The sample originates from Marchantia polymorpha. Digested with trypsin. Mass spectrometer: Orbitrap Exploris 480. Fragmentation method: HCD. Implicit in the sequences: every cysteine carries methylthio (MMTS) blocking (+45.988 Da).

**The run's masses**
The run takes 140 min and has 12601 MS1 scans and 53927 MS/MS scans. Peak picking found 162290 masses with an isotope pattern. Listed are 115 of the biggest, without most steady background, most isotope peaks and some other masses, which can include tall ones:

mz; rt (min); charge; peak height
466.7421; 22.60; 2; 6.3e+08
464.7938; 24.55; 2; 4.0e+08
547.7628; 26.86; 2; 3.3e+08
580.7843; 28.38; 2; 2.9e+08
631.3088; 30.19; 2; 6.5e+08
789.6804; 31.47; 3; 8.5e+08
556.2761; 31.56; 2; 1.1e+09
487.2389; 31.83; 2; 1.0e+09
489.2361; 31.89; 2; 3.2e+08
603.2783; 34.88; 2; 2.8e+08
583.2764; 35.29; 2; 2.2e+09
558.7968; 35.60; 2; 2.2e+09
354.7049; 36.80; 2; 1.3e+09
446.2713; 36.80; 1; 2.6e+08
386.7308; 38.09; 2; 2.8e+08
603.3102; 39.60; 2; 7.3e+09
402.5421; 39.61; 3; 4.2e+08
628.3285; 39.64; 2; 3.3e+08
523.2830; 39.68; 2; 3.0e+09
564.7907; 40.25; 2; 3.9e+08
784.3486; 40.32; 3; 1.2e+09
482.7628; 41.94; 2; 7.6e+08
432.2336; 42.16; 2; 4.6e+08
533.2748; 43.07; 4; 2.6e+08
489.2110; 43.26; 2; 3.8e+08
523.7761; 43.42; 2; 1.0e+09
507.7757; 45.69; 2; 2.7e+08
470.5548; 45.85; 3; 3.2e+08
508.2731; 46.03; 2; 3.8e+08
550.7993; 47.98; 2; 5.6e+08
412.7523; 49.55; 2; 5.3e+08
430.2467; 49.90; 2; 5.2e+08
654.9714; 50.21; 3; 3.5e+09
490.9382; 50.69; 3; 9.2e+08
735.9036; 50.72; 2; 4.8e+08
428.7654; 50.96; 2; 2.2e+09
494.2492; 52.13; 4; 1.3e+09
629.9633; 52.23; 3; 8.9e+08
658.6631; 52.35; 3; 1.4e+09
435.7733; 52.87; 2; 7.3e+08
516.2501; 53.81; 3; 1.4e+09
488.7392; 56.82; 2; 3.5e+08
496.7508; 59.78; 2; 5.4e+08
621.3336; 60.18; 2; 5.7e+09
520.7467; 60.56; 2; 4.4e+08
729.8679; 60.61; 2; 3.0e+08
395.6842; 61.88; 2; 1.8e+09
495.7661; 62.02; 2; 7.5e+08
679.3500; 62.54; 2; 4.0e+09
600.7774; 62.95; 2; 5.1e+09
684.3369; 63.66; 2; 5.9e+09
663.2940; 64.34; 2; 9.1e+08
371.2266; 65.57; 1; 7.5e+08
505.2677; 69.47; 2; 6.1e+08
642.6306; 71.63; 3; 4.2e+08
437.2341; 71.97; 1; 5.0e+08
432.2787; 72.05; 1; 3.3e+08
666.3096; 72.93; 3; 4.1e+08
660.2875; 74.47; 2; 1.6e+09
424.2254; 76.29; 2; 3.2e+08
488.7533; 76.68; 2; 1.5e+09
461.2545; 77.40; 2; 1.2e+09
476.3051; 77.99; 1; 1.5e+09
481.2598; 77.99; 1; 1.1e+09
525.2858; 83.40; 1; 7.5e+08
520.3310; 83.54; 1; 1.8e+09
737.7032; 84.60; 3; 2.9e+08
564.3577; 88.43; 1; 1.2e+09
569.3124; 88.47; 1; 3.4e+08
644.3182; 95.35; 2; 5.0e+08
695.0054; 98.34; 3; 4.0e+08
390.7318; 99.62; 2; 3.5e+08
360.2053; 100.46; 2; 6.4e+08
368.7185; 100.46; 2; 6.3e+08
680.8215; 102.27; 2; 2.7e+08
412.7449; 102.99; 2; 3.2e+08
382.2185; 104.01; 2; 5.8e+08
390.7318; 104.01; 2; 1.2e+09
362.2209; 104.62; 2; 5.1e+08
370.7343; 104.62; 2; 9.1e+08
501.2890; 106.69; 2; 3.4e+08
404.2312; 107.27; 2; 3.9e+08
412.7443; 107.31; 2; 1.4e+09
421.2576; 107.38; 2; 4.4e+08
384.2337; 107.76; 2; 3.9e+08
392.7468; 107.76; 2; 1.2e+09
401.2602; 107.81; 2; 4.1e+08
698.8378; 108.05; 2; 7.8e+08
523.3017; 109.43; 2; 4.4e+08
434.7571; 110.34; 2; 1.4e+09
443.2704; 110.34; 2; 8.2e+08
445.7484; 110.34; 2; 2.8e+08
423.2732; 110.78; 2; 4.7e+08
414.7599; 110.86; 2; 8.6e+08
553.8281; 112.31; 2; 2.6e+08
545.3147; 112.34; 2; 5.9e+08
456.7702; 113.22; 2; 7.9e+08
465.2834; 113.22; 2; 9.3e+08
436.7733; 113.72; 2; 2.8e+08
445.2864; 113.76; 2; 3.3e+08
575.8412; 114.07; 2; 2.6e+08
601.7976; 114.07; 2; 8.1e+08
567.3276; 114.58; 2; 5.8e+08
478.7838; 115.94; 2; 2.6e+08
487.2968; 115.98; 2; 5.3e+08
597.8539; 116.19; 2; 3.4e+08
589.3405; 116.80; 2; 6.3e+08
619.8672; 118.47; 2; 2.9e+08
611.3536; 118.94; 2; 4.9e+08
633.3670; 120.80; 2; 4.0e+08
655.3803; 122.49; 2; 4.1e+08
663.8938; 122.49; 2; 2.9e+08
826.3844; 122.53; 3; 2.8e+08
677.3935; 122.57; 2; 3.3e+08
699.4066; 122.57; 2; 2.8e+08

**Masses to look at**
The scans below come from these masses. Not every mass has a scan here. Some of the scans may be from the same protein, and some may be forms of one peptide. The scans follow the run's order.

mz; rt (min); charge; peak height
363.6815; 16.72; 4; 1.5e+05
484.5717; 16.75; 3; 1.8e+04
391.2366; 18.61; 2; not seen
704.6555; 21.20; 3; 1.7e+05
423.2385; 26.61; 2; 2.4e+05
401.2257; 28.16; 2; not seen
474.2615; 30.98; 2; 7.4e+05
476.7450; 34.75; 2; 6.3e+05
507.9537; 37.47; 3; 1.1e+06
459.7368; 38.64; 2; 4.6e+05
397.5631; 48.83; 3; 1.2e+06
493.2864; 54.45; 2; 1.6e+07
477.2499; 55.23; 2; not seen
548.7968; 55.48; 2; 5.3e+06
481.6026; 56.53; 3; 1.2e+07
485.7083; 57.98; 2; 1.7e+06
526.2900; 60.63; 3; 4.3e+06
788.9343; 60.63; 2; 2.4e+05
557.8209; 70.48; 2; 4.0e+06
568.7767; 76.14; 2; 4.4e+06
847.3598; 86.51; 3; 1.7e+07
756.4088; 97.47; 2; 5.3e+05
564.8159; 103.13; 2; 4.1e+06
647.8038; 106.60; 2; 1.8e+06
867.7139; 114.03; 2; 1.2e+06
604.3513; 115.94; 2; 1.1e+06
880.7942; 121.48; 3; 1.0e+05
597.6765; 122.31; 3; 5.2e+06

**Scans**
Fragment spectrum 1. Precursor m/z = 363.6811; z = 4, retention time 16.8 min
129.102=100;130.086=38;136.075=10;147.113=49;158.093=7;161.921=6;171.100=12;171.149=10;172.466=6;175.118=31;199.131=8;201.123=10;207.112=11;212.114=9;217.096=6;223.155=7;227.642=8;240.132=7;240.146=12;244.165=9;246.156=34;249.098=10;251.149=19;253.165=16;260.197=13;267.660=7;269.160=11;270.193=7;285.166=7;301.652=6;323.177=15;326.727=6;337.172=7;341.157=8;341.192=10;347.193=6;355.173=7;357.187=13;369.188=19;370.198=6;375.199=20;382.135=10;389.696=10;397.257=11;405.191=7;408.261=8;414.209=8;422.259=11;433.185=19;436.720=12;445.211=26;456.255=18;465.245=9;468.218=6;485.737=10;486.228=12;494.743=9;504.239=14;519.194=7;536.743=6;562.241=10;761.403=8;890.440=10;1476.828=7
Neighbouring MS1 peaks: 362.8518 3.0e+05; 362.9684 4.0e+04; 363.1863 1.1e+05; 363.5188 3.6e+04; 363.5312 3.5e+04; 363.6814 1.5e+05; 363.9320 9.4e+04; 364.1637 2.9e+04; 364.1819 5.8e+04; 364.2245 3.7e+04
Interpreted peaks: [(147.113, "y1"), (260.197, "y2"), (397.257, "y3"), (199.131, "y3 2+"), (267.660, "y4 2+"), (389.696, "y6 2+"), (433.185, "b3"), (217.096, "b3 2+"), (129.102, "y1-H2O"), (130.086, "y1-NH3"), (323.177, "y5-H2O 2+"), (445.211, "y7-NH3 2+"), (240.146, "b2-CH4SO"), (369.188, "b3-CH4SO"), (405.191, "a3"), (382.135, "internal-DEH"), (519.194, "internal-DEHH")]
Ranking:
  M(ox)RELQDEHHLK, 99%
From: Dihydrolipoyl dehydrogenase (AXG93_369s1030, A0A176VSI1)

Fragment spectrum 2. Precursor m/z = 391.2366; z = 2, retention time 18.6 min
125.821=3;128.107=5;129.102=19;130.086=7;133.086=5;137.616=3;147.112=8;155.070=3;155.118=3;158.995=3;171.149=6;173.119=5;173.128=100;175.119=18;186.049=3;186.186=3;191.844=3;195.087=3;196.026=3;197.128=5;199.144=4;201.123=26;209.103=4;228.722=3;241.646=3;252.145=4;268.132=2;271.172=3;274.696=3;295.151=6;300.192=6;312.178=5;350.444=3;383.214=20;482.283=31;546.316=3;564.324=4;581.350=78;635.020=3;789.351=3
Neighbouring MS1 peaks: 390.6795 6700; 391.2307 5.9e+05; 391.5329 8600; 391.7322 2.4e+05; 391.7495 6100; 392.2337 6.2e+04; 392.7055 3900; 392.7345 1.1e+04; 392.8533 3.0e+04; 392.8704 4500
Interpreted peaks: [(175.119, "y1"), (312.178, "y2"), (482.283, "y4"), (241.646, "y4 2+"), (581.350, "y5"), (201.123, "b2"), (300.192, "b3"), (295.151, "y2-NH3"), (564.324, "y5-NH3"), (173.128, "a2")]
Ranking:
  ISVAVHR, 70%
From: Erythroid differentiation-related factor 1 (AXG93_2318s1150, A0A176VN71), if the peptide is right

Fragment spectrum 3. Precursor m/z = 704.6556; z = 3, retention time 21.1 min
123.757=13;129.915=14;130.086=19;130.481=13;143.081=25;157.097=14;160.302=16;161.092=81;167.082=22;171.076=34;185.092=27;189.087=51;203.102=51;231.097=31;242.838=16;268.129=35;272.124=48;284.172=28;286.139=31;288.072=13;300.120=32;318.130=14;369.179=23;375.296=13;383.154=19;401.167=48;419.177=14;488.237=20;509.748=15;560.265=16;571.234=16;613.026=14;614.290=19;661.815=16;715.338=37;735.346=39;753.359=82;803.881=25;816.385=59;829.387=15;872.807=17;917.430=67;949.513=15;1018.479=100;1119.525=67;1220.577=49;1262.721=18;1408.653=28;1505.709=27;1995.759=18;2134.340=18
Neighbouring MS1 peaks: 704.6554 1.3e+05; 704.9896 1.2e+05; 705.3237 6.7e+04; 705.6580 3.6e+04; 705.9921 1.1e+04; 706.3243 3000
Interpreted peaks: [(284.172, "y2"), (614.290, "y5"), (715.338, "y6"), (816.385, "y7"), (917.430, "y8"), (1018.479, "y9"), (509.748, "y9 2+"), (1119.525, "y10"), (560.265, "y10 2+"), (1220.577, "y11"), (1408.653, "y13"), (1505.709, "y14"), (753.359, "y14 2+"), (803.881, "y15 2+"), (189.087, "b2"), (419.177, "b4"), (130.086, "y1-NH3"), (171.076, "b2-H2O"), (272.124, "b3-H2O"), (401.167, "b4-H2O"), (161.092, "a2"), (157.097, "internal-PS-CO"), (167.082, "internal-PS-H2O"), (185.092, "internal-PS"), (203.102, "internal-TT"), (231.097, "internal-TE"), (268.129, "internal-STP-H2O"), (286.139, "internal-STP"), (300.120, "internal-STE-H2O"), (318.130, "internal-STE"), (488.237, "internal-PSTTT")]
Ranking:
  TSTESTPSTTTTTTTNESHK, 99%
From: polyribonucleotide nucleotidyltransferase (AXG93_2035s1730, A0A176VPF2)

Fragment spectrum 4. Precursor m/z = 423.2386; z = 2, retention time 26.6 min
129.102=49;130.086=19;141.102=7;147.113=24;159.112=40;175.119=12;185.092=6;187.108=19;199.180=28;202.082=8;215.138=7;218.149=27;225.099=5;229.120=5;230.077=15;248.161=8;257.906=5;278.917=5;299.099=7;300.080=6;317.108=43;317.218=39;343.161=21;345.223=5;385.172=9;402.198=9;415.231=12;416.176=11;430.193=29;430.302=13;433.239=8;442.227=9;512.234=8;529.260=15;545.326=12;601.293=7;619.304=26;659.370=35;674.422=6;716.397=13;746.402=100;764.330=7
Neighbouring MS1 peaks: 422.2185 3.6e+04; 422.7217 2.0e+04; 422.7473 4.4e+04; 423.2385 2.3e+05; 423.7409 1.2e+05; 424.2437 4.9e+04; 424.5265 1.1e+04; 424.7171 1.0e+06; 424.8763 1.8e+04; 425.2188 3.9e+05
Interpreted peaks: [(147.113, "y1"), (218.149, "y2"), (317.218, "y3"), (430.302, "y4"), (545.326, "y5"), (659.370, "y6"), (746.402, "y7"), (187.108, "b2"), (416.176, "b4"), (529.260, "b5"), (129.102, "y1-H2O"), (130.086, "y1-NH3"), (512.234, "b5-NH3"), (159.112, "a2"), (202.082, "internal-SN"), (229.120, "internal-DI"), (230.077, "internal-ND"), (299.099, "internal-SND-H2O"), (317.108, "internal-SND"), (343.161, "internal-NDI"), (430.193, "internal-SNDI"), (442.227, "internal-NDIV")]
Ranking:
  VSNDIVAK, 99%
From: Uncharacterized protein (AXG93_496s1330, A0A176VQB0)

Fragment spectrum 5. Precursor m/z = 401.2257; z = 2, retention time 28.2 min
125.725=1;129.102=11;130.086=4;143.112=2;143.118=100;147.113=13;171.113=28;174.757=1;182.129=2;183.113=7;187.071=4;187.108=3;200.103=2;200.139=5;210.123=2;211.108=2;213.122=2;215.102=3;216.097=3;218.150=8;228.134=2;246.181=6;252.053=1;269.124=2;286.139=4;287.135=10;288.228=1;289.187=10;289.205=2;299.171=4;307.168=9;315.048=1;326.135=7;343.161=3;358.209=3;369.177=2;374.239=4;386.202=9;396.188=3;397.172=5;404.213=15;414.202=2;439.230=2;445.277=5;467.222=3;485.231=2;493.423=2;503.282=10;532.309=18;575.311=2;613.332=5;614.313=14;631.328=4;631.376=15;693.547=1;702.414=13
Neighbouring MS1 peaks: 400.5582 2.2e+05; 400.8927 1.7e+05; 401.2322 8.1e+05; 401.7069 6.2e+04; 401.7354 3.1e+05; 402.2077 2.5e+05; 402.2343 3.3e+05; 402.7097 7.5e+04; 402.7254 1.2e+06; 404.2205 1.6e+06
Interpreted peaks: [(147.113, "y1"), (218.150, "y2"), (289.187, "y3"), (404.213, "y4"), (503.282, "y5"), (171.113, "b2"), (299.171, "b3"), (129.102, "y1-H2O"), (130.086, "y1-NH3"), (200.139, "y2-H2O"), (386.202, "y4-H2O"), (613.332, "y6-H2O"), (614.313, "y6-NH3"), (307.168, "y6-H2O 2+"), (143.118, "a2"), (187.071, "internal-DA"), (187.108, "internal-VD-CO"), (215.102, "internal-VD"), (228.134, "internal-QV"), (286.139, "internal-VDA"), (343.161, "internal-QVD")]
Ranking:
  GIQVDAAK, 99%
From: Dihydrolipoyl dehydrogenase (AXG93_369s1030, A0A176VSI1)

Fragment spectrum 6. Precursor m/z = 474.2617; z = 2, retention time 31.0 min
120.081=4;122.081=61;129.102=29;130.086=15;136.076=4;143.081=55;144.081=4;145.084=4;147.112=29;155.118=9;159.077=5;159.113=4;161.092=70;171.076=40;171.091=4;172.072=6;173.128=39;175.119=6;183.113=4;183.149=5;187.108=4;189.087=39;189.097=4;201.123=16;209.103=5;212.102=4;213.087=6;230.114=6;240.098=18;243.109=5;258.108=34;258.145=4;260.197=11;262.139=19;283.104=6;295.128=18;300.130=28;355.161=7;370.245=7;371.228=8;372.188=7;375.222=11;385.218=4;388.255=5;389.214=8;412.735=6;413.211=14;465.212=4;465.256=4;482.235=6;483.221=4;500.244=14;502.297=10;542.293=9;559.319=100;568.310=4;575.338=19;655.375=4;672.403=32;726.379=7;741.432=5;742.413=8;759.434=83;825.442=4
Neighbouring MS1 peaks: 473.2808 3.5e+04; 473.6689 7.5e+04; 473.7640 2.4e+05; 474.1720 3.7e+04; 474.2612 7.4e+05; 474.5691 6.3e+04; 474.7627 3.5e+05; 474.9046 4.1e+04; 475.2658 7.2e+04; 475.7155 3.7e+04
Interpreted peaks: [(147.112, "y1"), (260.197, "y2"), (388.255, "y3"), (502.297, "y4"), (559.319, "y5"), (672.403, "y6"), (759.434, "y7"), (189.087, "b2"), (129.102, "y1-H2O"), (130.086, "y1-NH3"), (370.245, "y3-H2O"), (371.228, "y3-NH3"), (542.293, "y5-NH3"), (655.375, "y6-NH3"), (741.432, "y7-H2O"), (742.413, "y7-NH3"), (171.076, "b2-H2O"), (258.108, "b3-H2O"), (161.092, "a2"), (465.256, "parent-H2O 2+"), (172.072, "internal-GN"), (173.128, "internal-SL-CO"), (183.113, "internal-SL-H2O"), (201.123, "internal-SL"), (243.109, "internal-NQ"), (258.145, "internal-SLG"), (300.130, "internal-GNQ"), (372.188, "internal-SLGN"), (413.211, "internal-LGNQ")]
Ranking:
  STSLGNQIK, 99%
From: polyribonucleotide nucleotidyltransferase (AXG93_2035s1730, A0A176VPF2)

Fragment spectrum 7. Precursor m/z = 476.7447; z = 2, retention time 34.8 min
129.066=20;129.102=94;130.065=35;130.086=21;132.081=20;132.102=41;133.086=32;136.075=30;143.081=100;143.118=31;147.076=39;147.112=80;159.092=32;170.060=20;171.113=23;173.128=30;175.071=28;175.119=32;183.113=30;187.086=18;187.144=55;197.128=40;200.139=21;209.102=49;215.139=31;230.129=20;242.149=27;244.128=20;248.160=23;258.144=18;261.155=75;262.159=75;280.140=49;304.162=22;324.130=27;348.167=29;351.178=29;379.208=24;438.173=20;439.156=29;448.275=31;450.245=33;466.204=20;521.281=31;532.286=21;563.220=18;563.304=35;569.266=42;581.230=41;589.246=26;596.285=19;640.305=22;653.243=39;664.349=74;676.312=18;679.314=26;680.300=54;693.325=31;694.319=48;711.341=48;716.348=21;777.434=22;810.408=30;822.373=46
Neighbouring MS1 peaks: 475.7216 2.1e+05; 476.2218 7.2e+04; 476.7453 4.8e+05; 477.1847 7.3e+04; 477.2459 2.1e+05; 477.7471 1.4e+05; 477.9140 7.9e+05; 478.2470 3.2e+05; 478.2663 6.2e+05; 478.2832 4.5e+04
Interpreted peaks: [(132.102, "y1"), (569.266, "y5"), (640.305, "y6"), (711.341, "y7"), (810.408, "y8"), (143.081, "b2"), (242.149, "b3"), (521.281, "b6"), (693.325, "y7-H2O"), (694.319, "y7-NH3")]
Ranking:
  AAVAAHADNL, 99%
From: Dihydrolipoyl dehydrogenase (AXG93_369s1030, A0A176VSI1)

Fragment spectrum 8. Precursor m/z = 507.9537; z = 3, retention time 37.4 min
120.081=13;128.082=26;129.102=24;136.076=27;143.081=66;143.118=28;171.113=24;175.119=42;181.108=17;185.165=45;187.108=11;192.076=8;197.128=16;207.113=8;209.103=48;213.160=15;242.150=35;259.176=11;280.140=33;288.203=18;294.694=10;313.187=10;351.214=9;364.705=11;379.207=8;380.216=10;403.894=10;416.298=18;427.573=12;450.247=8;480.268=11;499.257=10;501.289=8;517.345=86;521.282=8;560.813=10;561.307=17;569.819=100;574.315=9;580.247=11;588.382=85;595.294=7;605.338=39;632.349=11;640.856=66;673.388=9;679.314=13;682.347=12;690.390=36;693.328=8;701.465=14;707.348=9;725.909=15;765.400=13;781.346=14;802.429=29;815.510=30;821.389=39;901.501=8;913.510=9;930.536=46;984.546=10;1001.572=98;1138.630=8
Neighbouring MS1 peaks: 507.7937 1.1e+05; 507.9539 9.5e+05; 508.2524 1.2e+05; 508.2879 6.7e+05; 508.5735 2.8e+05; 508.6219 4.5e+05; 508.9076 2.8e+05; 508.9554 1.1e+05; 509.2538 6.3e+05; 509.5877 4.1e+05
Compared with scan 7, this peptide measures about 569.36 Da heavier. The peaks in common include scan 7's b2, b3 and b6. Shifted by that mass: that scan's y1 to 701.465 (y6 here), y5 to 1138.630 (y10 here).
Interpreted peaks: [(175.119, "y1"), (288.203, "y2"), (416.298, "y3"), (517.345, "y4"), (259.176, "y4 2+"), (588.382, "y5"), (294.694, "y5 2+"), (701.465, "y6"), (815.510, "y7"), (930.536, "y8"), (1001.572, "y9"), (501.289, "y9 2+"), (1138.630, "y10"), (569.819, "y10 2+"), (605.338, "y11 2+"), (640.856, "y12 2+"), (427.573, "y12 3+"), (690.390, "y13 2+"), (725.909, "y14 2+"), (143.081, "b2"), (242.150, "b3"), (313.187, "b4"), (521.282, "b6"), (707.348, "b8"), (821.389, "b9"), (913.510, "y8-NH3"), (984.546, "y9-NH3"), (560.813, "y10-H2O 2+"), (561.307, "y10-NH3 2+"), (632.349, "y12-NH3 2+"), (574.315, "b7-H2O"), (143.118, "internal-AV-CO"), (171.113, "internal-AV"), (181.108, "internal-AH-CO"), (209.103, "internal-AH"), (280.140, "internal-AAH"), (379.207, "internal-VAAH")]
Ranking:
  AAVAAHADNLATKIR, 99%
From: Dihydrolipoyl dehydrogenase (AXG93_369s1030, A0A176VSI1)

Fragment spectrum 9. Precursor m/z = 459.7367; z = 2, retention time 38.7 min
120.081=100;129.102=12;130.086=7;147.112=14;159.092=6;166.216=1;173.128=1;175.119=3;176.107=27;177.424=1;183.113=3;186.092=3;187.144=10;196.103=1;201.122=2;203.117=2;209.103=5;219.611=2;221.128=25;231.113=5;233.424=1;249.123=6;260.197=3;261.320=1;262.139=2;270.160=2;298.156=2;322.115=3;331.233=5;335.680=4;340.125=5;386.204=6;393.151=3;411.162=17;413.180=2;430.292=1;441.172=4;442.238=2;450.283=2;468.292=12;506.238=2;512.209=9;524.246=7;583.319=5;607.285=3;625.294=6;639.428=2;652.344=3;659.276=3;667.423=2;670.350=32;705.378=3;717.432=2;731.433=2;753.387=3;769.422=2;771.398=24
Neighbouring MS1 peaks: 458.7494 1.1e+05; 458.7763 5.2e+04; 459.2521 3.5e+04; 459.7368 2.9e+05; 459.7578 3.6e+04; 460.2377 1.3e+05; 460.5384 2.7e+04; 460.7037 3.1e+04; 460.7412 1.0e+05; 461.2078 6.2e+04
Interpreted peaks: [(147.112, "y1"), (260.197, "y2"), (331.233, "y3"), (468.292, "y4"), (583.319, "y5"), (670.350, "y6"), (335.680, "y6 2+"), (771.398, "y7"), (386.204, "y7 2+"), (249.123, "b2"), (659.276, "b6"), (129.102, "y1-H2O"), (130.086, "y1-NH3"), (450.283, "y4-H2O"), (652.344, "y6-H2O"), (753.387, "y7-H2O"), (231.113, "b2-H2O"), (221.128, "a2"), (209.103, "internal-HA"), (322.115, "internal-SDH-H2O"), (340.125, "internal-SDH"), (411.162, "internal-SDHA"), (441.172, "internal-TSDH"), (120.081, "imm F")]
Ranking:
  FTSDHALK, 99%
From: Dihydrolipoyl dehydrogenase (AXG93_369s1030, A0A176VSI1)

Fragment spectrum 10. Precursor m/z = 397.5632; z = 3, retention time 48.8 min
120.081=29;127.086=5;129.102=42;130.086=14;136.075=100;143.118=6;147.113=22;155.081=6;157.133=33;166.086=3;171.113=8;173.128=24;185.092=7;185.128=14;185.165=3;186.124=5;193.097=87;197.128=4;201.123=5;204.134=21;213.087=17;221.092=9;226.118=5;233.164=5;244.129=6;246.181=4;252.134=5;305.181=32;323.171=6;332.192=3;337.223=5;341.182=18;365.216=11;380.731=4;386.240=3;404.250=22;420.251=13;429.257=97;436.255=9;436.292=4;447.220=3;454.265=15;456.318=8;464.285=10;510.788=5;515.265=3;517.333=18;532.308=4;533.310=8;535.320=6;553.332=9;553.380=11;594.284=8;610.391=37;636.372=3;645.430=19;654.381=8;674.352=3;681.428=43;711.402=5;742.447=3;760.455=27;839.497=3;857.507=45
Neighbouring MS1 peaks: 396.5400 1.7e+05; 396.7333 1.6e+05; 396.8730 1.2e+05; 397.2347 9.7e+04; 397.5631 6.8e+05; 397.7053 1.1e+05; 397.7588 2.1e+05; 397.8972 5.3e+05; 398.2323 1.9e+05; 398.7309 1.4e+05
Interpreted peaks: [(147.113, "y1"), (204.134, "y2"), (305.181, "y3"), (404.250, "y4"), (517.333, "y5"), (645.430, "y6"), (760.455, "y7"), (380.731, "y7 2+"), (857.507, "y8"), (429.257, "y8 2+"), (510.788, "y9 2+"), (171.113, "b2"), (674.352, "b6"), (129.102, "y1-H2O"), (130.086, "y1-NH3"), (186.124, "y2-H2O"), (386.240, "y4-H2O"), (742.447, "y7-H2O"), (839.497, "y8-H2O"), (420.251, "y8-H2O 2+"), (143.118, "a2"), (173.128, "internal-VT-CO"), (185.092, "internal-PD-CO"), (193.097, "internal-GY-CO"), (201.123, "internal-VT"), (213.087, "internal-PD"), (221.092, "internal-GY"), (244.129, "internal-DK"), (341.182, "internal-PDK"), (454.265, "internal-PDKI"), (553.332, "internal-PDKIV"), (654.381, "internal-PDKIVT"), (136.075, "imm Y")]
Ranking:
  IGYPDKIVTGK, 99%
From: Dihydrolipoyl dehydrogenase (AXG93_369s1030, A0A176VSI1)

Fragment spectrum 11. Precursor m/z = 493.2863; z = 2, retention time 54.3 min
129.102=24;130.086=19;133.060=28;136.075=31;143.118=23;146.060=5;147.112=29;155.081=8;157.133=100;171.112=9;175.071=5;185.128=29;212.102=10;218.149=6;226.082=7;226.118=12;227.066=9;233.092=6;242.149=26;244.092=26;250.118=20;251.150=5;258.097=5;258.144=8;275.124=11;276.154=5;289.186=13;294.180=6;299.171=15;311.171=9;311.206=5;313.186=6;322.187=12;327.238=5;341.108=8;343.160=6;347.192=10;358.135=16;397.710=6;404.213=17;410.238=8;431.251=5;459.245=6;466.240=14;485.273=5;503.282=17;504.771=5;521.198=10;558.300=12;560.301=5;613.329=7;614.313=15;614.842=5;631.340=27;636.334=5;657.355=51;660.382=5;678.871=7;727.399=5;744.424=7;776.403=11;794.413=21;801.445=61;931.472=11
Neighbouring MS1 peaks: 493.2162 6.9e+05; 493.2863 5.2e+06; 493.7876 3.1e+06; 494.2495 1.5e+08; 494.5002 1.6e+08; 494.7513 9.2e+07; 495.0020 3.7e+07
Compared with scan 5, the neutral mass is about 184.12 Da heavier. Shared peaks include scan 5's y1, y2, y3, y4 and y5.
Interpreted peaks: [(147.112, "y1"), (218.149, "y2"), (289.186, "y3"), (404.213, "y4"), (503.282, "y5"), (631.340, "y6"), (744.424, "y7"), (801.445, "y8"), (185.128, "b2"), (242.149, "b3"), (129.102, "y1-H2O"), (130.086, "y1-NH3"), (485.273, "y5-H2O"), (613.329, "y6-H2O"), (614.313, "y6-NH3"), (727.399, "y7-NH3"), (157.133, "a2"), (143.118, "internal-LG-CO"), (171.112, "internal-LG"), (299.171, "internal-GIQ"), (343.160, "internal-QVD")]
Ranking:
  ALGIQVDAAK, 99%
From: Dihydrolipoyl dehydrogenase (AXG93_369s1030, A0A176VSI1)
Another precursor seems to contribute: DQNYPGAIAIHHPNVAEK [z=4] - b2 244.092, y2 276.154, y3 347.192, b3 358.135, b4 521.198, y5 560.301, y6 657.355, y7 794.413, y8 931.472

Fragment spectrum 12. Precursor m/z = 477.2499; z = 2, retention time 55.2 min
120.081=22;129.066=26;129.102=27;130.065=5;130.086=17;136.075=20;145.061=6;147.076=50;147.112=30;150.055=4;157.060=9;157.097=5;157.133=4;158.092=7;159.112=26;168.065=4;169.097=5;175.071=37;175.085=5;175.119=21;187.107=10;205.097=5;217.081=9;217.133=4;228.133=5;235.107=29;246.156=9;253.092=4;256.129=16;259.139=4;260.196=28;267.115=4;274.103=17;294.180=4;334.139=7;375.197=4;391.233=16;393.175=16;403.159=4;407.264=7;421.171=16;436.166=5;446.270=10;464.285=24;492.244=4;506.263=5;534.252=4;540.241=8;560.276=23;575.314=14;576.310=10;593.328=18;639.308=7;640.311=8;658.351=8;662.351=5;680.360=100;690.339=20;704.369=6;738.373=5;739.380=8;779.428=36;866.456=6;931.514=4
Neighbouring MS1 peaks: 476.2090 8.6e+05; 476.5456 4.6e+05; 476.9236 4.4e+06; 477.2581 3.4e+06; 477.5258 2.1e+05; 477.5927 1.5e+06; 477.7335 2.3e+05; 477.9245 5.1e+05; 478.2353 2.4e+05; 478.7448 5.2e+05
Interpreted peaks: [(147.112, "y1"), (260.196, "y2"), (407.264, "y3"), (464.285, "y4"), (593.328, "y5"), (680.360, "y6"), (779.428, "y7"), (866.456, "y8"), (175.071, "b2"), (129.102, "y1-H2O"), (130.086, "y1-NH3"), (575.314, "y5-H2O"), (662.351, "y6-H2O"), (157.060, "b2-H2O"), (256.129, "b3-H2O"), (147.076, "a2"), (159.112, "internal-SV-CO"), (169.097, "internal-SV-H2O"), (187.107, "internal-SV"), (205.097, "internal-GF"), (217.081, "internal-SE"), (274.103, "internal-SEG"), (334.139, "internal-EGF"), (421.171, "internal-SEGF"), (120.081, "imm F")]
Ranking:
  SSVSEGFLK, 99%
From: polyribonucleotide nucleotidyltransferase (AXG93_2035s1730, A0A176VPF2)
Another precursor seems to contribute: SSIHDVVLVGGSTR [z=3] - y1 175.119, b5 540.241, y6 576.310, b6 639.308, b7 738.373

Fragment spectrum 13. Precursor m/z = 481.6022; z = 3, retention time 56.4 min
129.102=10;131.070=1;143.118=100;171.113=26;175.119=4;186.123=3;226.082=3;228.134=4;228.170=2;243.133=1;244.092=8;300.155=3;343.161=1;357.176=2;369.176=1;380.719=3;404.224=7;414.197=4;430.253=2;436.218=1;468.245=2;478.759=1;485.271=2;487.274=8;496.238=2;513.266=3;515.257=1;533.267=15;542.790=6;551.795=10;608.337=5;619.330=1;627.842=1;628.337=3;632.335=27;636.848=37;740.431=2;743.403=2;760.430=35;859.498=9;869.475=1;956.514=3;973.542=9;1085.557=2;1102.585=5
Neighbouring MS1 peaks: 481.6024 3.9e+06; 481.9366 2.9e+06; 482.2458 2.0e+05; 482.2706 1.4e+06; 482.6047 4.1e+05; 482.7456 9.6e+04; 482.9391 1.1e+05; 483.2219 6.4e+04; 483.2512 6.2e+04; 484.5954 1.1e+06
Interpreted peaks: [(175.119, "y1"), (404.224, "y3"), (533.267, "y4"), (632.335, "y5"), (760.430, "y6"), (380.719, "y6 2+"), (859.498, "y7"), (430.253, "y7 2+"), (973.542, "y8"), (487.274, "y8 2+"), (1102.585, "y9"), (551.795, "y9 2+"), (608.337, "y10 2+"), (636.848, "y11 2+"), (171.113, "b2"), (228.134, "b3"), (515.257, "y4-H2O"), (743.403, "y6-NH3"), (956.514, "y8-NH3"), (478.759, "y8-NH3 2+"), (1085.557, "y9-NH3"), (542.790, "y9-H2O 2+"), (627.842, "y11-H2O 2+"), (628.337, "y11-NH3 2+"), (143.118, "a2"), (226.082, "internal-EN-H2O"), (228.170, "internal-VK"), (243.133, "internal-LE"), (244.092, "internal-EN"), (300.155, "internal-GLE"), (343.161, "internal-ENV"), (357.176, "internal-LEN"), (414.197, "internal-GLEN")]
Ranking:
  GLGLENVKVETQR, 99%
From: Dihydrolipoyl dehydrogenase (AXG93_369s1030, A0A176VSI1)

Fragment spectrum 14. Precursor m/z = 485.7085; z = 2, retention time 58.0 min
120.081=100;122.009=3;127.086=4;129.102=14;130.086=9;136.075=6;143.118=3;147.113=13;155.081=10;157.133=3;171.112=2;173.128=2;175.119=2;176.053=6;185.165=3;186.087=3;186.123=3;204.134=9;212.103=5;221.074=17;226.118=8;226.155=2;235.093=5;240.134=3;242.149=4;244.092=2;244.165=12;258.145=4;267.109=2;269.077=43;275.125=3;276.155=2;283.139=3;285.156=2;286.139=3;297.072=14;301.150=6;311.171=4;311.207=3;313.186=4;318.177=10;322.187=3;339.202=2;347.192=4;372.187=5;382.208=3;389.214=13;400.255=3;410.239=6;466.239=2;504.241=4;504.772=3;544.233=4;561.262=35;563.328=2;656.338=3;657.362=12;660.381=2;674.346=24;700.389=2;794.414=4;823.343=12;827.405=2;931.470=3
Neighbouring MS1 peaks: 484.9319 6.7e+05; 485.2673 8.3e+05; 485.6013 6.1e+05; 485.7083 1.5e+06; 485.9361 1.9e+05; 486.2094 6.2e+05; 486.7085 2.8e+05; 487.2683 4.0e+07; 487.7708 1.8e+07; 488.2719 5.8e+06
Interpreted peaks: [(147.113, "y1"), (204.134, "y2"), (318.177, "y3"), (389.214, "y4"), (504.241, "y5"), (561.262, "y6"), (674.346, "y7"), (823.343, "y8"), (297.072, "b2"), (129.102, "y1-H2O"), (130.086, "y1-NH3"), (186.123, "y2-H2O"), (301.150, "y3-NH3"), (372.187, "y4-NH3"), (544.233, "y6-NH3"), (656.338, "y7-H2O"), (269.077, "a2"), (143.118, "internal-IG-CO"), (171.112, "internal-IG"), (186.087, "internal-AN"), (244.092, "internal-GDA"), (286.139, "internal-IGD"), (120.081, "imm F")]
Ranking:
  FCIGDANGK, 99%
From: Dihydrolipoyl dehydrogenase (AXG93_369s1030, A0A176VSI1)

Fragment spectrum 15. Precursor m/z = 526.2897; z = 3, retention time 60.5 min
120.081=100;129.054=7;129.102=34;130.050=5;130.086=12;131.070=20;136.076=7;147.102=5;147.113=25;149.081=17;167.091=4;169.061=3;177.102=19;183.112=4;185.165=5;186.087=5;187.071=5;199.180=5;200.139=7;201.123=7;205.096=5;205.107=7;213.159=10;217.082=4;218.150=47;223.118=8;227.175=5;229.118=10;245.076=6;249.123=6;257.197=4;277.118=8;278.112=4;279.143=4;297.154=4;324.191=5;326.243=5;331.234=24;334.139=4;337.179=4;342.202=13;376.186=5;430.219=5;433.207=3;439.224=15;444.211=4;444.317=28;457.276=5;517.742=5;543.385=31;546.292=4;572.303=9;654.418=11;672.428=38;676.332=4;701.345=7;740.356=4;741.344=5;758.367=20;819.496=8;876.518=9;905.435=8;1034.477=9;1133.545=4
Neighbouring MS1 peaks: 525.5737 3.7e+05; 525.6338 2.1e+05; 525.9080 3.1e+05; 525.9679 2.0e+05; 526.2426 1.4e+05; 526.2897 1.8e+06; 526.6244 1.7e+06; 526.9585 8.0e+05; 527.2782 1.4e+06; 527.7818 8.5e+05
Interpreted peaks: [(147.113, "y1"), (218.150, "y2"), (331.234, "y3"), (444.317, "y4"), (543.385, "y5"), (672.428, "y6"), (819.496, "y7"), (876.518, "y8"), (257.197, "b2"), (129.102, "b2 2+"), (457.276, "b4"), (572.303, "b5"), (701.345, "b6"), (758.367, "b7"), (905.435, "b8"), (1034.477, "b9"), (517.742, "b9 2+"), (1133.545, "b10"), (130.086, "y1-NH3"), (200.139, "y2-H2O"), (201.123, "y2-NH3"), (654.418, "y6-H2O"), (740.356, "b7-H2O"), (741.344, "b7-NH3"), (444.211, "b8-H2O 2+"), (169.061, "internal-EG-H2O"), (177.102, "internal-GF-CO"), (185.165, "internal-VL-CO"), (187.071, "internal-EG"), (199.180, "internal-LI-CO"), (205.096, "internal-GF"), (213.159, "internal-VL"), (217.082, "internal-ED-CO"), (227.175, "internal-LI"), (229.118, "internal-EV"), (245.076, "internal-ED"), (249.123, "internal-FE-CO"), (277.118, "internal-FE"), (324.191, "internal-EVL-H2O"), (326.243, "internal-VLI"), (334.139, "internal-EGF"), (342.202, "internal-EVL"), (376.186, "internal-FEV"), (433.207, "internal-GFEV"), (120.081, "imm F")]
Ranking:
  KKAEDEGFEVLIAK, 99%
From: Dihydrolipoyl dehydrogenase (AXG93_369s1030, A0A176VSI1)

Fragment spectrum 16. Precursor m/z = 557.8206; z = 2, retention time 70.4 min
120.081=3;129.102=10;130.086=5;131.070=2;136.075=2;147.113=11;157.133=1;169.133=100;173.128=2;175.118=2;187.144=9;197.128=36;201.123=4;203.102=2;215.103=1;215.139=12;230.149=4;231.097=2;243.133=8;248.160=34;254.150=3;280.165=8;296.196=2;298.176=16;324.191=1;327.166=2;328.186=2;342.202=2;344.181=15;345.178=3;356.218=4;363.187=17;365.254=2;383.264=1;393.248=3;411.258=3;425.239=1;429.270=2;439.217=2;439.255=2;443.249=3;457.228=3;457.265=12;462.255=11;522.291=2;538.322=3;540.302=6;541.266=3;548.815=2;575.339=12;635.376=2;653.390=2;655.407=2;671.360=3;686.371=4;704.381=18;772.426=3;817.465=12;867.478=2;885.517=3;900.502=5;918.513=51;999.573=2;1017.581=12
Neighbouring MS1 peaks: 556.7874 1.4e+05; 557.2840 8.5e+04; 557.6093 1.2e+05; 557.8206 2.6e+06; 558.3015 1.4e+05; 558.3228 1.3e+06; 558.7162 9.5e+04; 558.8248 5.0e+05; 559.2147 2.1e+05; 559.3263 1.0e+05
Interpreted peaks: [(147.113, "y1"), (248.160, "y2"), (363.187, "y3"), (462.255, "y4"), (575.339, "y5"), (704.381, "y6"), (817.465, "y7"), (918.513, "y8"), (1017.581, "y9"), (197.128, "b2"), (298.176, "b3"), (411.258, "b4"), (540.302, "b5"), (653.390, "b6"), (867.478, "b8"), (129.102, "y1-H2O"), (130.086, "y1-NH3"), (230.149, "y2-H2O"), (345.178, "y3-H2O"), (686.371, "y6-H2O"), (344.181, "y6-NH3 2+"), (900.502, "y8-H2O"), (999.573, "y9-H2O"), (280.165, "b3-H2O"), (393.248, "b4-H2O"), (522.291, "b5-H2O"), (635.376, "b6-H2O"), (169.133, "a2"), (383.264, "a4"), (548.815, "parent-H2O 2+"), (173.128, "internal-VT-CO"), (187.144, "internal-TI-CO"), (201.123, "internal-VT"), (215.103, "internal-VD"), (215.139, "internal-TI"), (243.133, "internal-IE"), (324.191, "internal-ELV-H2O"), (328.186, "internal-LVD"), (342.202, "internal-ELV"), (356.218, "internal-IEL"), (443.249, "internal-VTIE"), (457.228, "internal-ELVD"), (457.265, "internal-TIEL")]
Ranking:
  PVTIELVDTK, 99%
From: Dihydrolipoyl dehydrogenase (AXG93_369s1030, A0A176VSI1)

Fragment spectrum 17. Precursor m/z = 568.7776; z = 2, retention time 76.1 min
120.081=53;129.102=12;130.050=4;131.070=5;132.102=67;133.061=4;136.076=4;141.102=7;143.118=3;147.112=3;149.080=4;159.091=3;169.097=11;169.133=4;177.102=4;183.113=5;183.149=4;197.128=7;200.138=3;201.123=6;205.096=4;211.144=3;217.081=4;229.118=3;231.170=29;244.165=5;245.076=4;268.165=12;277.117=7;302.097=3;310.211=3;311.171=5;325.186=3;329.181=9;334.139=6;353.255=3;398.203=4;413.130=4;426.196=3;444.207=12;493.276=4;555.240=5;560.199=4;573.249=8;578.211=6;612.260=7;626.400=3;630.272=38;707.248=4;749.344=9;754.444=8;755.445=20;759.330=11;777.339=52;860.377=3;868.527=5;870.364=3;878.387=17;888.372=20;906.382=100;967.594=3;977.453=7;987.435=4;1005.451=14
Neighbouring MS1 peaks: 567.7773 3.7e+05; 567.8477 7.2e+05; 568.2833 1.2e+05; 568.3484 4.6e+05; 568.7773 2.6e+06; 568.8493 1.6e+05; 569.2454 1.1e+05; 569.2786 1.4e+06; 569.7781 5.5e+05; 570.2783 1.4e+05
Interpreted peaks: [(132.102, "y1"), (231.170, "y2"), (200.138, "b2"), (329.181, "b3"), (444.207, "b4"), (573.249, "b5"), (630.272, "b6"), (777.339, "b7"), (906.382, "b8"), (1005.451, "b9"), (183.113, "b2-NH3"), (311.171, "b3-H2O"), (426.196, "b4-H2O"), (555.240, "b5-H2O"), (612.260, "b6-H2O"), (759.330, "b7-H2O"), (888.372, "b8-H2O"), (987.435, "b9-H2O"), (749.344, "a7"), (878.387, "a8"), (977.453, "a9"), (177.102, "internal-GF-CO"), (201.123, "internal-EV-CO"), (205.096, "internal-GF"), (217.081, "internal-ED-CO"), (229.118, "internal-EV"), (245.076, "internal-ED"), (277.117, "internal-FE"), (302.097, "internal-DEG"), (334.139, "internal-EGF"), (120.081, "imm F")]
Ranking:
  KAEDEGFEVL, 99%
From: Dihydrolipoyl dehydrogenase (AXG93_369s1030, A0A176VSI1)

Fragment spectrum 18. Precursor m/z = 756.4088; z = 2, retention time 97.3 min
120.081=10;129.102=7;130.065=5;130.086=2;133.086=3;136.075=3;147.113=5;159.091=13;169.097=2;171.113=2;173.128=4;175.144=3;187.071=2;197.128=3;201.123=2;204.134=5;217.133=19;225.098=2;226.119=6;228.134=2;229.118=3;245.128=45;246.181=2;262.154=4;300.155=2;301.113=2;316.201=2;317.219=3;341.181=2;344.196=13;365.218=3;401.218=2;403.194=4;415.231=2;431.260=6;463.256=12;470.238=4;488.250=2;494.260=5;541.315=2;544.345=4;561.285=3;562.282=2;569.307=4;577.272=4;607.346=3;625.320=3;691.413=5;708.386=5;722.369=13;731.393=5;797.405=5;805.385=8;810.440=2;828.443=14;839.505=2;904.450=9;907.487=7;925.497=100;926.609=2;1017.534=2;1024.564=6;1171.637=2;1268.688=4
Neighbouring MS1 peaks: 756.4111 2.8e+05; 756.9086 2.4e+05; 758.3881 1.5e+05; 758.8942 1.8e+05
Interpreted peaks: [(147.113, "y1"), (204.134, "y2"), (561.285, "y5"), (731.393, "y7"), (828.443, "y8"), (925.497, "y9"), (463.256, "y9 2+"), (1024.564, "y10"), (1171.637, "y11"), (1268.688, "y12"), (341.181, "b4"), (488.250, "b5"), (129.102, "y1-H2O"), (130.086, "y1-NH3"), (810.440, "y8-H2O"), (907.487, "y9-H2O"), (226.119, "b3-H2O"), (470.238, "b5-H2O"), (569.307, "b6-H2O"), (171.113, "internal-GI"), (197.128, "internal-VP"), (201.123, "internal-ID-CO"), (217.133, "internal-PF-CO"), (229.118, "internal-ID"), (245.128, "internal-PF"), (300.155, "internal-GIE"), (344.196, "internal-VPF"), (365.218, "internal-PPGI"), (494.260, "internal-PPGIE"), (607.346, "internal-PPGIEI"), (625.320, "internal-PGIEID"), (120.081, "imm F")]
Ranking:
  GSVPFVPPGIEIDGK, 98%
From: Dihydrolipoyl dehydrogenase (AXG93_369s1030, A0A176VSI1)

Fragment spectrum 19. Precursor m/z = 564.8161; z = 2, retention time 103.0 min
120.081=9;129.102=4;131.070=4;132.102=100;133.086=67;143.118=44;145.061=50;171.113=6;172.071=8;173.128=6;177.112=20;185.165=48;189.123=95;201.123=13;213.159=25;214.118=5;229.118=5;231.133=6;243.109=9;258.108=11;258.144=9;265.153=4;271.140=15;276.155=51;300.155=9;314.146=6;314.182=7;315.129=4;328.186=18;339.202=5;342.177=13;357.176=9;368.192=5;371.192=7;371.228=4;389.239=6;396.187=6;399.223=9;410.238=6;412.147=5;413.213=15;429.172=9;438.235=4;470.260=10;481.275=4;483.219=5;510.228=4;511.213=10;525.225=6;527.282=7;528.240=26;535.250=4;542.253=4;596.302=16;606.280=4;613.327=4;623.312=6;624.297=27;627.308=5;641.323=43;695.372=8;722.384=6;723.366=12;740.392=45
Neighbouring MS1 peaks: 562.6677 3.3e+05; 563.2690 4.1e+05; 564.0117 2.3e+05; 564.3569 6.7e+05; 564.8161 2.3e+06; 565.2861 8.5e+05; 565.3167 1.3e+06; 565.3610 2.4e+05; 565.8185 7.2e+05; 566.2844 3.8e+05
Interpreted peaks: [(132.102, "y1"), (189.123, "y2"), (276.155, "y3"), (389.239, "y4"), (213.159, "b2"), (328.186, "b3"), (399.223, "b4"), (470.260, "b5"), (527.282, "b6"), (641.323, "b7"), (740.392, "b8"), (171.113, "y2-H2O"), (258.144, "y3-H2O"), (371.228, "y4-H2O"), (623.312, "b7-H2O"), (624.297, "b7-NH3"), (722.384, "b8-H2O"), (723.366, "b8-NH3"), (185.165, "a2"), (613.327, "a7"), (145.061, "internal-SG"), (172.071, "internal-GN"), (173.128, "internal-IS-CO"), (201.123, "internal-IS"), (214.118, "internal-NV"), (229.118, "internal-LD"), (243.109, "internal-AGN"), (258.108, "internal-DAA"), (271.140, "internal-GNV"), (300.155, "internal-LDA"), (314.146, "internal-AAGN"), (315.129, "internal-DAAG"), (342.177, "internal-AGNV"), (371.192, "internal-LDAA")]
Ranking:
  VLDAAGNVISGL, 99%
From: Dihydrolipoyl dehydrogenase (AXG93_369s1030, A0A176VSI1)

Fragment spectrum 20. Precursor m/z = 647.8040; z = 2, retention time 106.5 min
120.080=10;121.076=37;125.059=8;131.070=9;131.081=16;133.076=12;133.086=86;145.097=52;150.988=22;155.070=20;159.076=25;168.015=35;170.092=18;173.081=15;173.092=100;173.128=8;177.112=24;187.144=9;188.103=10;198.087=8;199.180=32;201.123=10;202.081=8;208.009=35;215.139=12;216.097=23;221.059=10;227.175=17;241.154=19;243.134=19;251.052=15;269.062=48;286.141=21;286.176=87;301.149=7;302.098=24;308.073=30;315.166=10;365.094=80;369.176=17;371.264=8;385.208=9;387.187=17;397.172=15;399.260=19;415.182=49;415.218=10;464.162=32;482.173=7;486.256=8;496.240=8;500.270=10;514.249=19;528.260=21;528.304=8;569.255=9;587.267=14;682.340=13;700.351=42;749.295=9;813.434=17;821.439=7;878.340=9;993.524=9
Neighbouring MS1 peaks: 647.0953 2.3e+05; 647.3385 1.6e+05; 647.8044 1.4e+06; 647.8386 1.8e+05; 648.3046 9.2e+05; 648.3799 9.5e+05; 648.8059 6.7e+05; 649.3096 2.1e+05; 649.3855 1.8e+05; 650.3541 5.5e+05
Interpreted peaks: [(168.015, "y1"), (269.062, "y2"), (482.173, "y5"), (173.092, "b2"), (286.176, "b3"), (399.260, "b4"), (528.304, "b5"), (700.351, "b7"), (813.434, "b8"), (251.052, "y2-H2O"), (308.073, "y3-H2O"), (365.094, "y4-H2O"), (464.162, "y5-H2O"), (749.295, "y8-H2O"), (878.340, "y9-H2O"), (682.340, "b7-H2O"), (145.097, "a2"), (371.264, "a4"), (131.081, "internal-GT-CO"), (159.076, "internal-GT"), (198.087, "internal-GGT-H2O"), (199.180, "internal-II-CO"), (215.139, "internal-IE-CO"), (216.097, "internal-GGT"), (227.175, "internal-II"), (243.134, "internal-IE"), (286.141, "internal-GDI"), (302.098, "internal-EGD"), (315.166, "internal-VGGT"), (385.208, "internal-GDIV"), (415.182, "internal-IEGD")]
Ranking:
  TAIIEGDIVGGTC, 99%
From: Dihydrolipoyl dehydrogenase (AXG93_369s1030, A0A176VSI1)

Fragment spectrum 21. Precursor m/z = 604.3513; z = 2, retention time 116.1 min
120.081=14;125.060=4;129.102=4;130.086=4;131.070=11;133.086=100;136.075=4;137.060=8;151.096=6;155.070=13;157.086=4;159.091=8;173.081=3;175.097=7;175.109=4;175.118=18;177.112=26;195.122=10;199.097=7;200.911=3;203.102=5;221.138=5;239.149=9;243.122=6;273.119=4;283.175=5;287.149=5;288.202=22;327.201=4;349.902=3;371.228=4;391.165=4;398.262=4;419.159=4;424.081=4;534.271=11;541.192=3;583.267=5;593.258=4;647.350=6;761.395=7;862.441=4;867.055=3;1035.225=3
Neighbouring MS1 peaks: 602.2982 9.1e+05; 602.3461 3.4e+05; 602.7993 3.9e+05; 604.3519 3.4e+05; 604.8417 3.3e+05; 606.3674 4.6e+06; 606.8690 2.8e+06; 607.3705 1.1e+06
Interpreted peaks: no assignments
Ranking: none found

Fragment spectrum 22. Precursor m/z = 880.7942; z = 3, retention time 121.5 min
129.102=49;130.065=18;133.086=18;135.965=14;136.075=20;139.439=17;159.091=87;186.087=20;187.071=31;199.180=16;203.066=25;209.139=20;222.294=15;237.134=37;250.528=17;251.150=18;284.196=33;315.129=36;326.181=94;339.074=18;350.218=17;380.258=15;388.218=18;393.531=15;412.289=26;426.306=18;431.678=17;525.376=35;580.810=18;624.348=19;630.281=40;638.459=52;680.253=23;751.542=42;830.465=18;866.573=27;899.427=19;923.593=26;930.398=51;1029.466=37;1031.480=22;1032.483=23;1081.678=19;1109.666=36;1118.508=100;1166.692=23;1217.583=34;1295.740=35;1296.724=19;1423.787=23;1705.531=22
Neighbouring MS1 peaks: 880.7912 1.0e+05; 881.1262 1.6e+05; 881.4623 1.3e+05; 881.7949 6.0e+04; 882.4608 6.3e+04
Interpreted peaks: [(326.181, "y3"), (624.348, "y6"), (1031.480, "y9"), (1118.508, "y10"), (1217.583, "y11"), (412.289, "b4"), (525.376, "b5"), (638.459, "b6"), (751.542, "b7"), (866.573, "b8"), (923.593, "b9"), (1109.666, "b10"), (1166.692, "b11"), (1295.740, "b12"), (1423.787, "b13"), (899.427, "y8-NH3"), (1081.678, "a10"), (186.087, "internal-NA"), (187.071, "internal-GE"), (203.066, "internal-SD"), (209.139, "internal-HV-CO"), (237.134, "internal-HV"), (251.150, "internal-IH"), (284.196, "internal-LAV"), (315.129, "internal-GEQ"), (350.218, "internal-IHV"), (136.075, "imm Y"), (159.091, "imm W"), (1032.483, "y9 isotope")]
Ranking:
  KLAVIILDGWGEQVSDEYNAIHVA, 99%
From: phosphoglycerate mutase (2,3-diphosphoglycerate-independent) (AXG93_2528s1830, A0A176WRA1)

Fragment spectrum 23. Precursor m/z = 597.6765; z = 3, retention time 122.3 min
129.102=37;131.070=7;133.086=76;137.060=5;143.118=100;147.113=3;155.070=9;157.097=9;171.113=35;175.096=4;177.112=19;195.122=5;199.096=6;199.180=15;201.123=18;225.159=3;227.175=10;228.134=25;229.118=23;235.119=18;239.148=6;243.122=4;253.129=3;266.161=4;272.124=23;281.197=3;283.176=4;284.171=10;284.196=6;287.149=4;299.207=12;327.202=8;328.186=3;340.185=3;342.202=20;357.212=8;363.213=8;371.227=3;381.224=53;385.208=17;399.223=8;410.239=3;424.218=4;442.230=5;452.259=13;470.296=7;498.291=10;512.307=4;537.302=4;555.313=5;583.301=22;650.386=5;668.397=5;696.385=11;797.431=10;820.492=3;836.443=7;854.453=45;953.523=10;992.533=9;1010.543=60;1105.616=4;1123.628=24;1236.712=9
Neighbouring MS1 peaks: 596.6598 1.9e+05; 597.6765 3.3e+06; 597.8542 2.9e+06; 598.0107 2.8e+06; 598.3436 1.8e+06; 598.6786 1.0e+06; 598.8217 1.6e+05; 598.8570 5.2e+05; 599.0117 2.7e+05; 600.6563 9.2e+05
Interpreted peaks: [(147.113, "y1"), (284.171, "y2"), (381.224, "y3"), (452.259, "y4"), (583.301, "y5"), (696.385, "y6"), (797.431, "y7"), (399.223, "y7 2+"), (854.453, "y8"), (953.523, "y9"), (1010.543, "y10"), (1123.628, "y11"), (1236.712, "y12"), (171.113, "b2"), (228.134, "b3"), (327.202, "b4"), (442.230, "b5"), (555.313, "b6"), (668.397, "b7"), (129.102, "y1-H2O"), (266.161, "y2-H2O"), (363.213, "y3-H2O"), (340.185, "y6-NH3 2+"), (836.443, "y8-H2O"), (992.533, "y10-H2O"), (1105.616, "y11-H2O"), (424.218, "b5-H2O"), (537.302, "b6-H2O"), (650.386, "b7-H2O"), (820.492, "b9-H2O"), (143.118, "a2"), (299.207, "a4"), (157.097, "internal-GV"), (199.180, "internal-IL-CO"), (201.123, "internal-DI-CO"), (227.175, "internal-IL"), (229.118, "internal-DI"), (235.119, "internal-PH"), (272.124, "internal-GVD"), (284.196, "internal-LIG"), (328.186, "internal-VDI"), (342.202, "internal-DIL"), (371.227, "internal-VGTI"), (385.208, "internal-LGVD")]
Ranking:
  GLGVDILIGVGTIMAPHK, 99%
From: Dihydrolipoyl dehydrogenase (AXG93_369s1030, A0A176VSI1)

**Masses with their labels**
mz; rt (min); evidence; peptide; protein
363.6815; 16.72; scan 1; M(ox)RELQDEHHLK; Dihydrolipoyl dehydrogenase (A0A176VSI1)
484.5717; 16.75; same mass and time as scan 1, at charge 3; M(ox)RELQDEHHLK; Dihydrolipoyl dehydrogenase (A0A176VSI1)
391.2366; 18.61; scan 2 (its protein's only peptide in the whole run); ISVAVHR (uncertain); Erythroid differentiation-related factor 1 (A0A176VN71), if the peptide is right (rests on one peptide)
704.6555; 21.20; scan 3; TSTESTPSTTTTTTTNESHK; polyribonucleotide nucleotidyltransferase (A0A176VPF2)
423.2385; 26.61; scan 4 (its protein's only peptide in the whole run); VSNDIVAK; Uncharacterized protein (A0A176VQB0) (rests on one peptide)
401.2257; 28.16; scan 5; GIQVDAAK; Dihydrolipoyl dehydrogenase (A0A176VSI1)
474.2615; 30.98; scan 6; STSLGNQIK; polyribonucleotide nucleotidyltransferase (A0A176VPF2)
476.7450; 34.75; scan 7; AAVAAHADNL; Dihydrolipoyl dehydrogenase (A0A176VSI1)
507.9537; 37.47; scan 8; AAVAAHADNLATKIR; Dihydrolipoyl dehydrogenase (A0A176VSI1)
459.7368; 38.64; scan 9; FTSDHALK; Dihydrolipoyl dehydrogenase (A0A176VSI1)
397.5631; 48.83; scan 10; IGYPDKIVTGK; Dihydrolipoyl dehydrogenase (A0A176VSI1)
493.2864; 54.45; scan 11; ALGIQVDAAK; Dihydrolipoyl dehydrogenase (A0A176VSI1)
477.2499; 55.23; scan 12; SSVSEGFLK; polyribonucleotide nucleotidyltransferase (A0A176VPF2)
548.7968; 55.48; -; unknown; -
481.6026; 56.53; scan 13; GLGLENVKVETQR; Dihydrolipoyl dehydrogenase (A0A176VSI1)
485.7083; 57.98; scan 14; FCIGDANGK; Dihydrolipoyl dehydrogenase (A0A176VSI1)
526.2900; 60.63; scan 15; KKAEDEGFEVLIAK; Dihydrolipoyl dehydrogenase (A0A176VSI1)
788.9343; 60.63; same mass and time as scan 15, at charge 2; KKAEDEGFEVLIAK; Dihydrolipoyl dehydrogenase (A0A176VSI1)
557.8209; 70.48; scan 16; PVTIELVDTK; Dihydrolipoyl dehydrogenase (A0A176VSI1)
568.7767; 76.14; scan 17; KAEDEGFEVL; Dihydrolipoyl dehydrogenase (A0A176VSI1)
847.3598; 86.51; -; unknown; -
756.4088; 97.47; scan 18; GSVPFVPPGIEIDGK; Dihydrolipoyl dehydrogenase (A0A176VSI1)
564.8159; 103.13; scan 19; VLDAAGNVISGL; Dihydrolipoyl dehydrogenase (A0A176VSI1)
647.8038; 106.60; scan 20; TAIIEGDIVGGTC; Dihydrolipoyl dehydrogenase (A0A176VSI1)
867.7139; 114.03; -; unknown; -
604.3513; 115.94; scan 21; unknown; -
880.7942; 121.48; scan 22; KLAVIILDGWGEQVSDEYNAIHVA; phosphoglycerate mutase (2,3-diphosphoglycerate-independent) (A0A176WRA1)
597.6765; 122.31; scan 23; GLGVDILIGVGTIMAPHK; Dihydrolipoyl dehydrogenase (A0A176VSI1)

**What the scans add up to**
- Scans 1, 5, 7, 8, 9, 10, 11, 13, 14, 15, 16, 17, 18, 19, 20 and 23: 16 peptides of Dihydrolipoyl dehydrogenase (AXG93_369s1030, A0A176VSI1). These scans cover residues 118-130, 148-168, 172-186, 195-212, 218-228, 235-249, 252-259, 340-349, 374-386, 397-417 and 469-482 of its 580 residues.
- Scans 3, 6 and 12: 3 peptides of polyribonucleotide nucleotidyltransferase (AXG93_2035s1730, A0A176VPF2). These scans cover residues 816-833 and 876-895 of its 948 residues.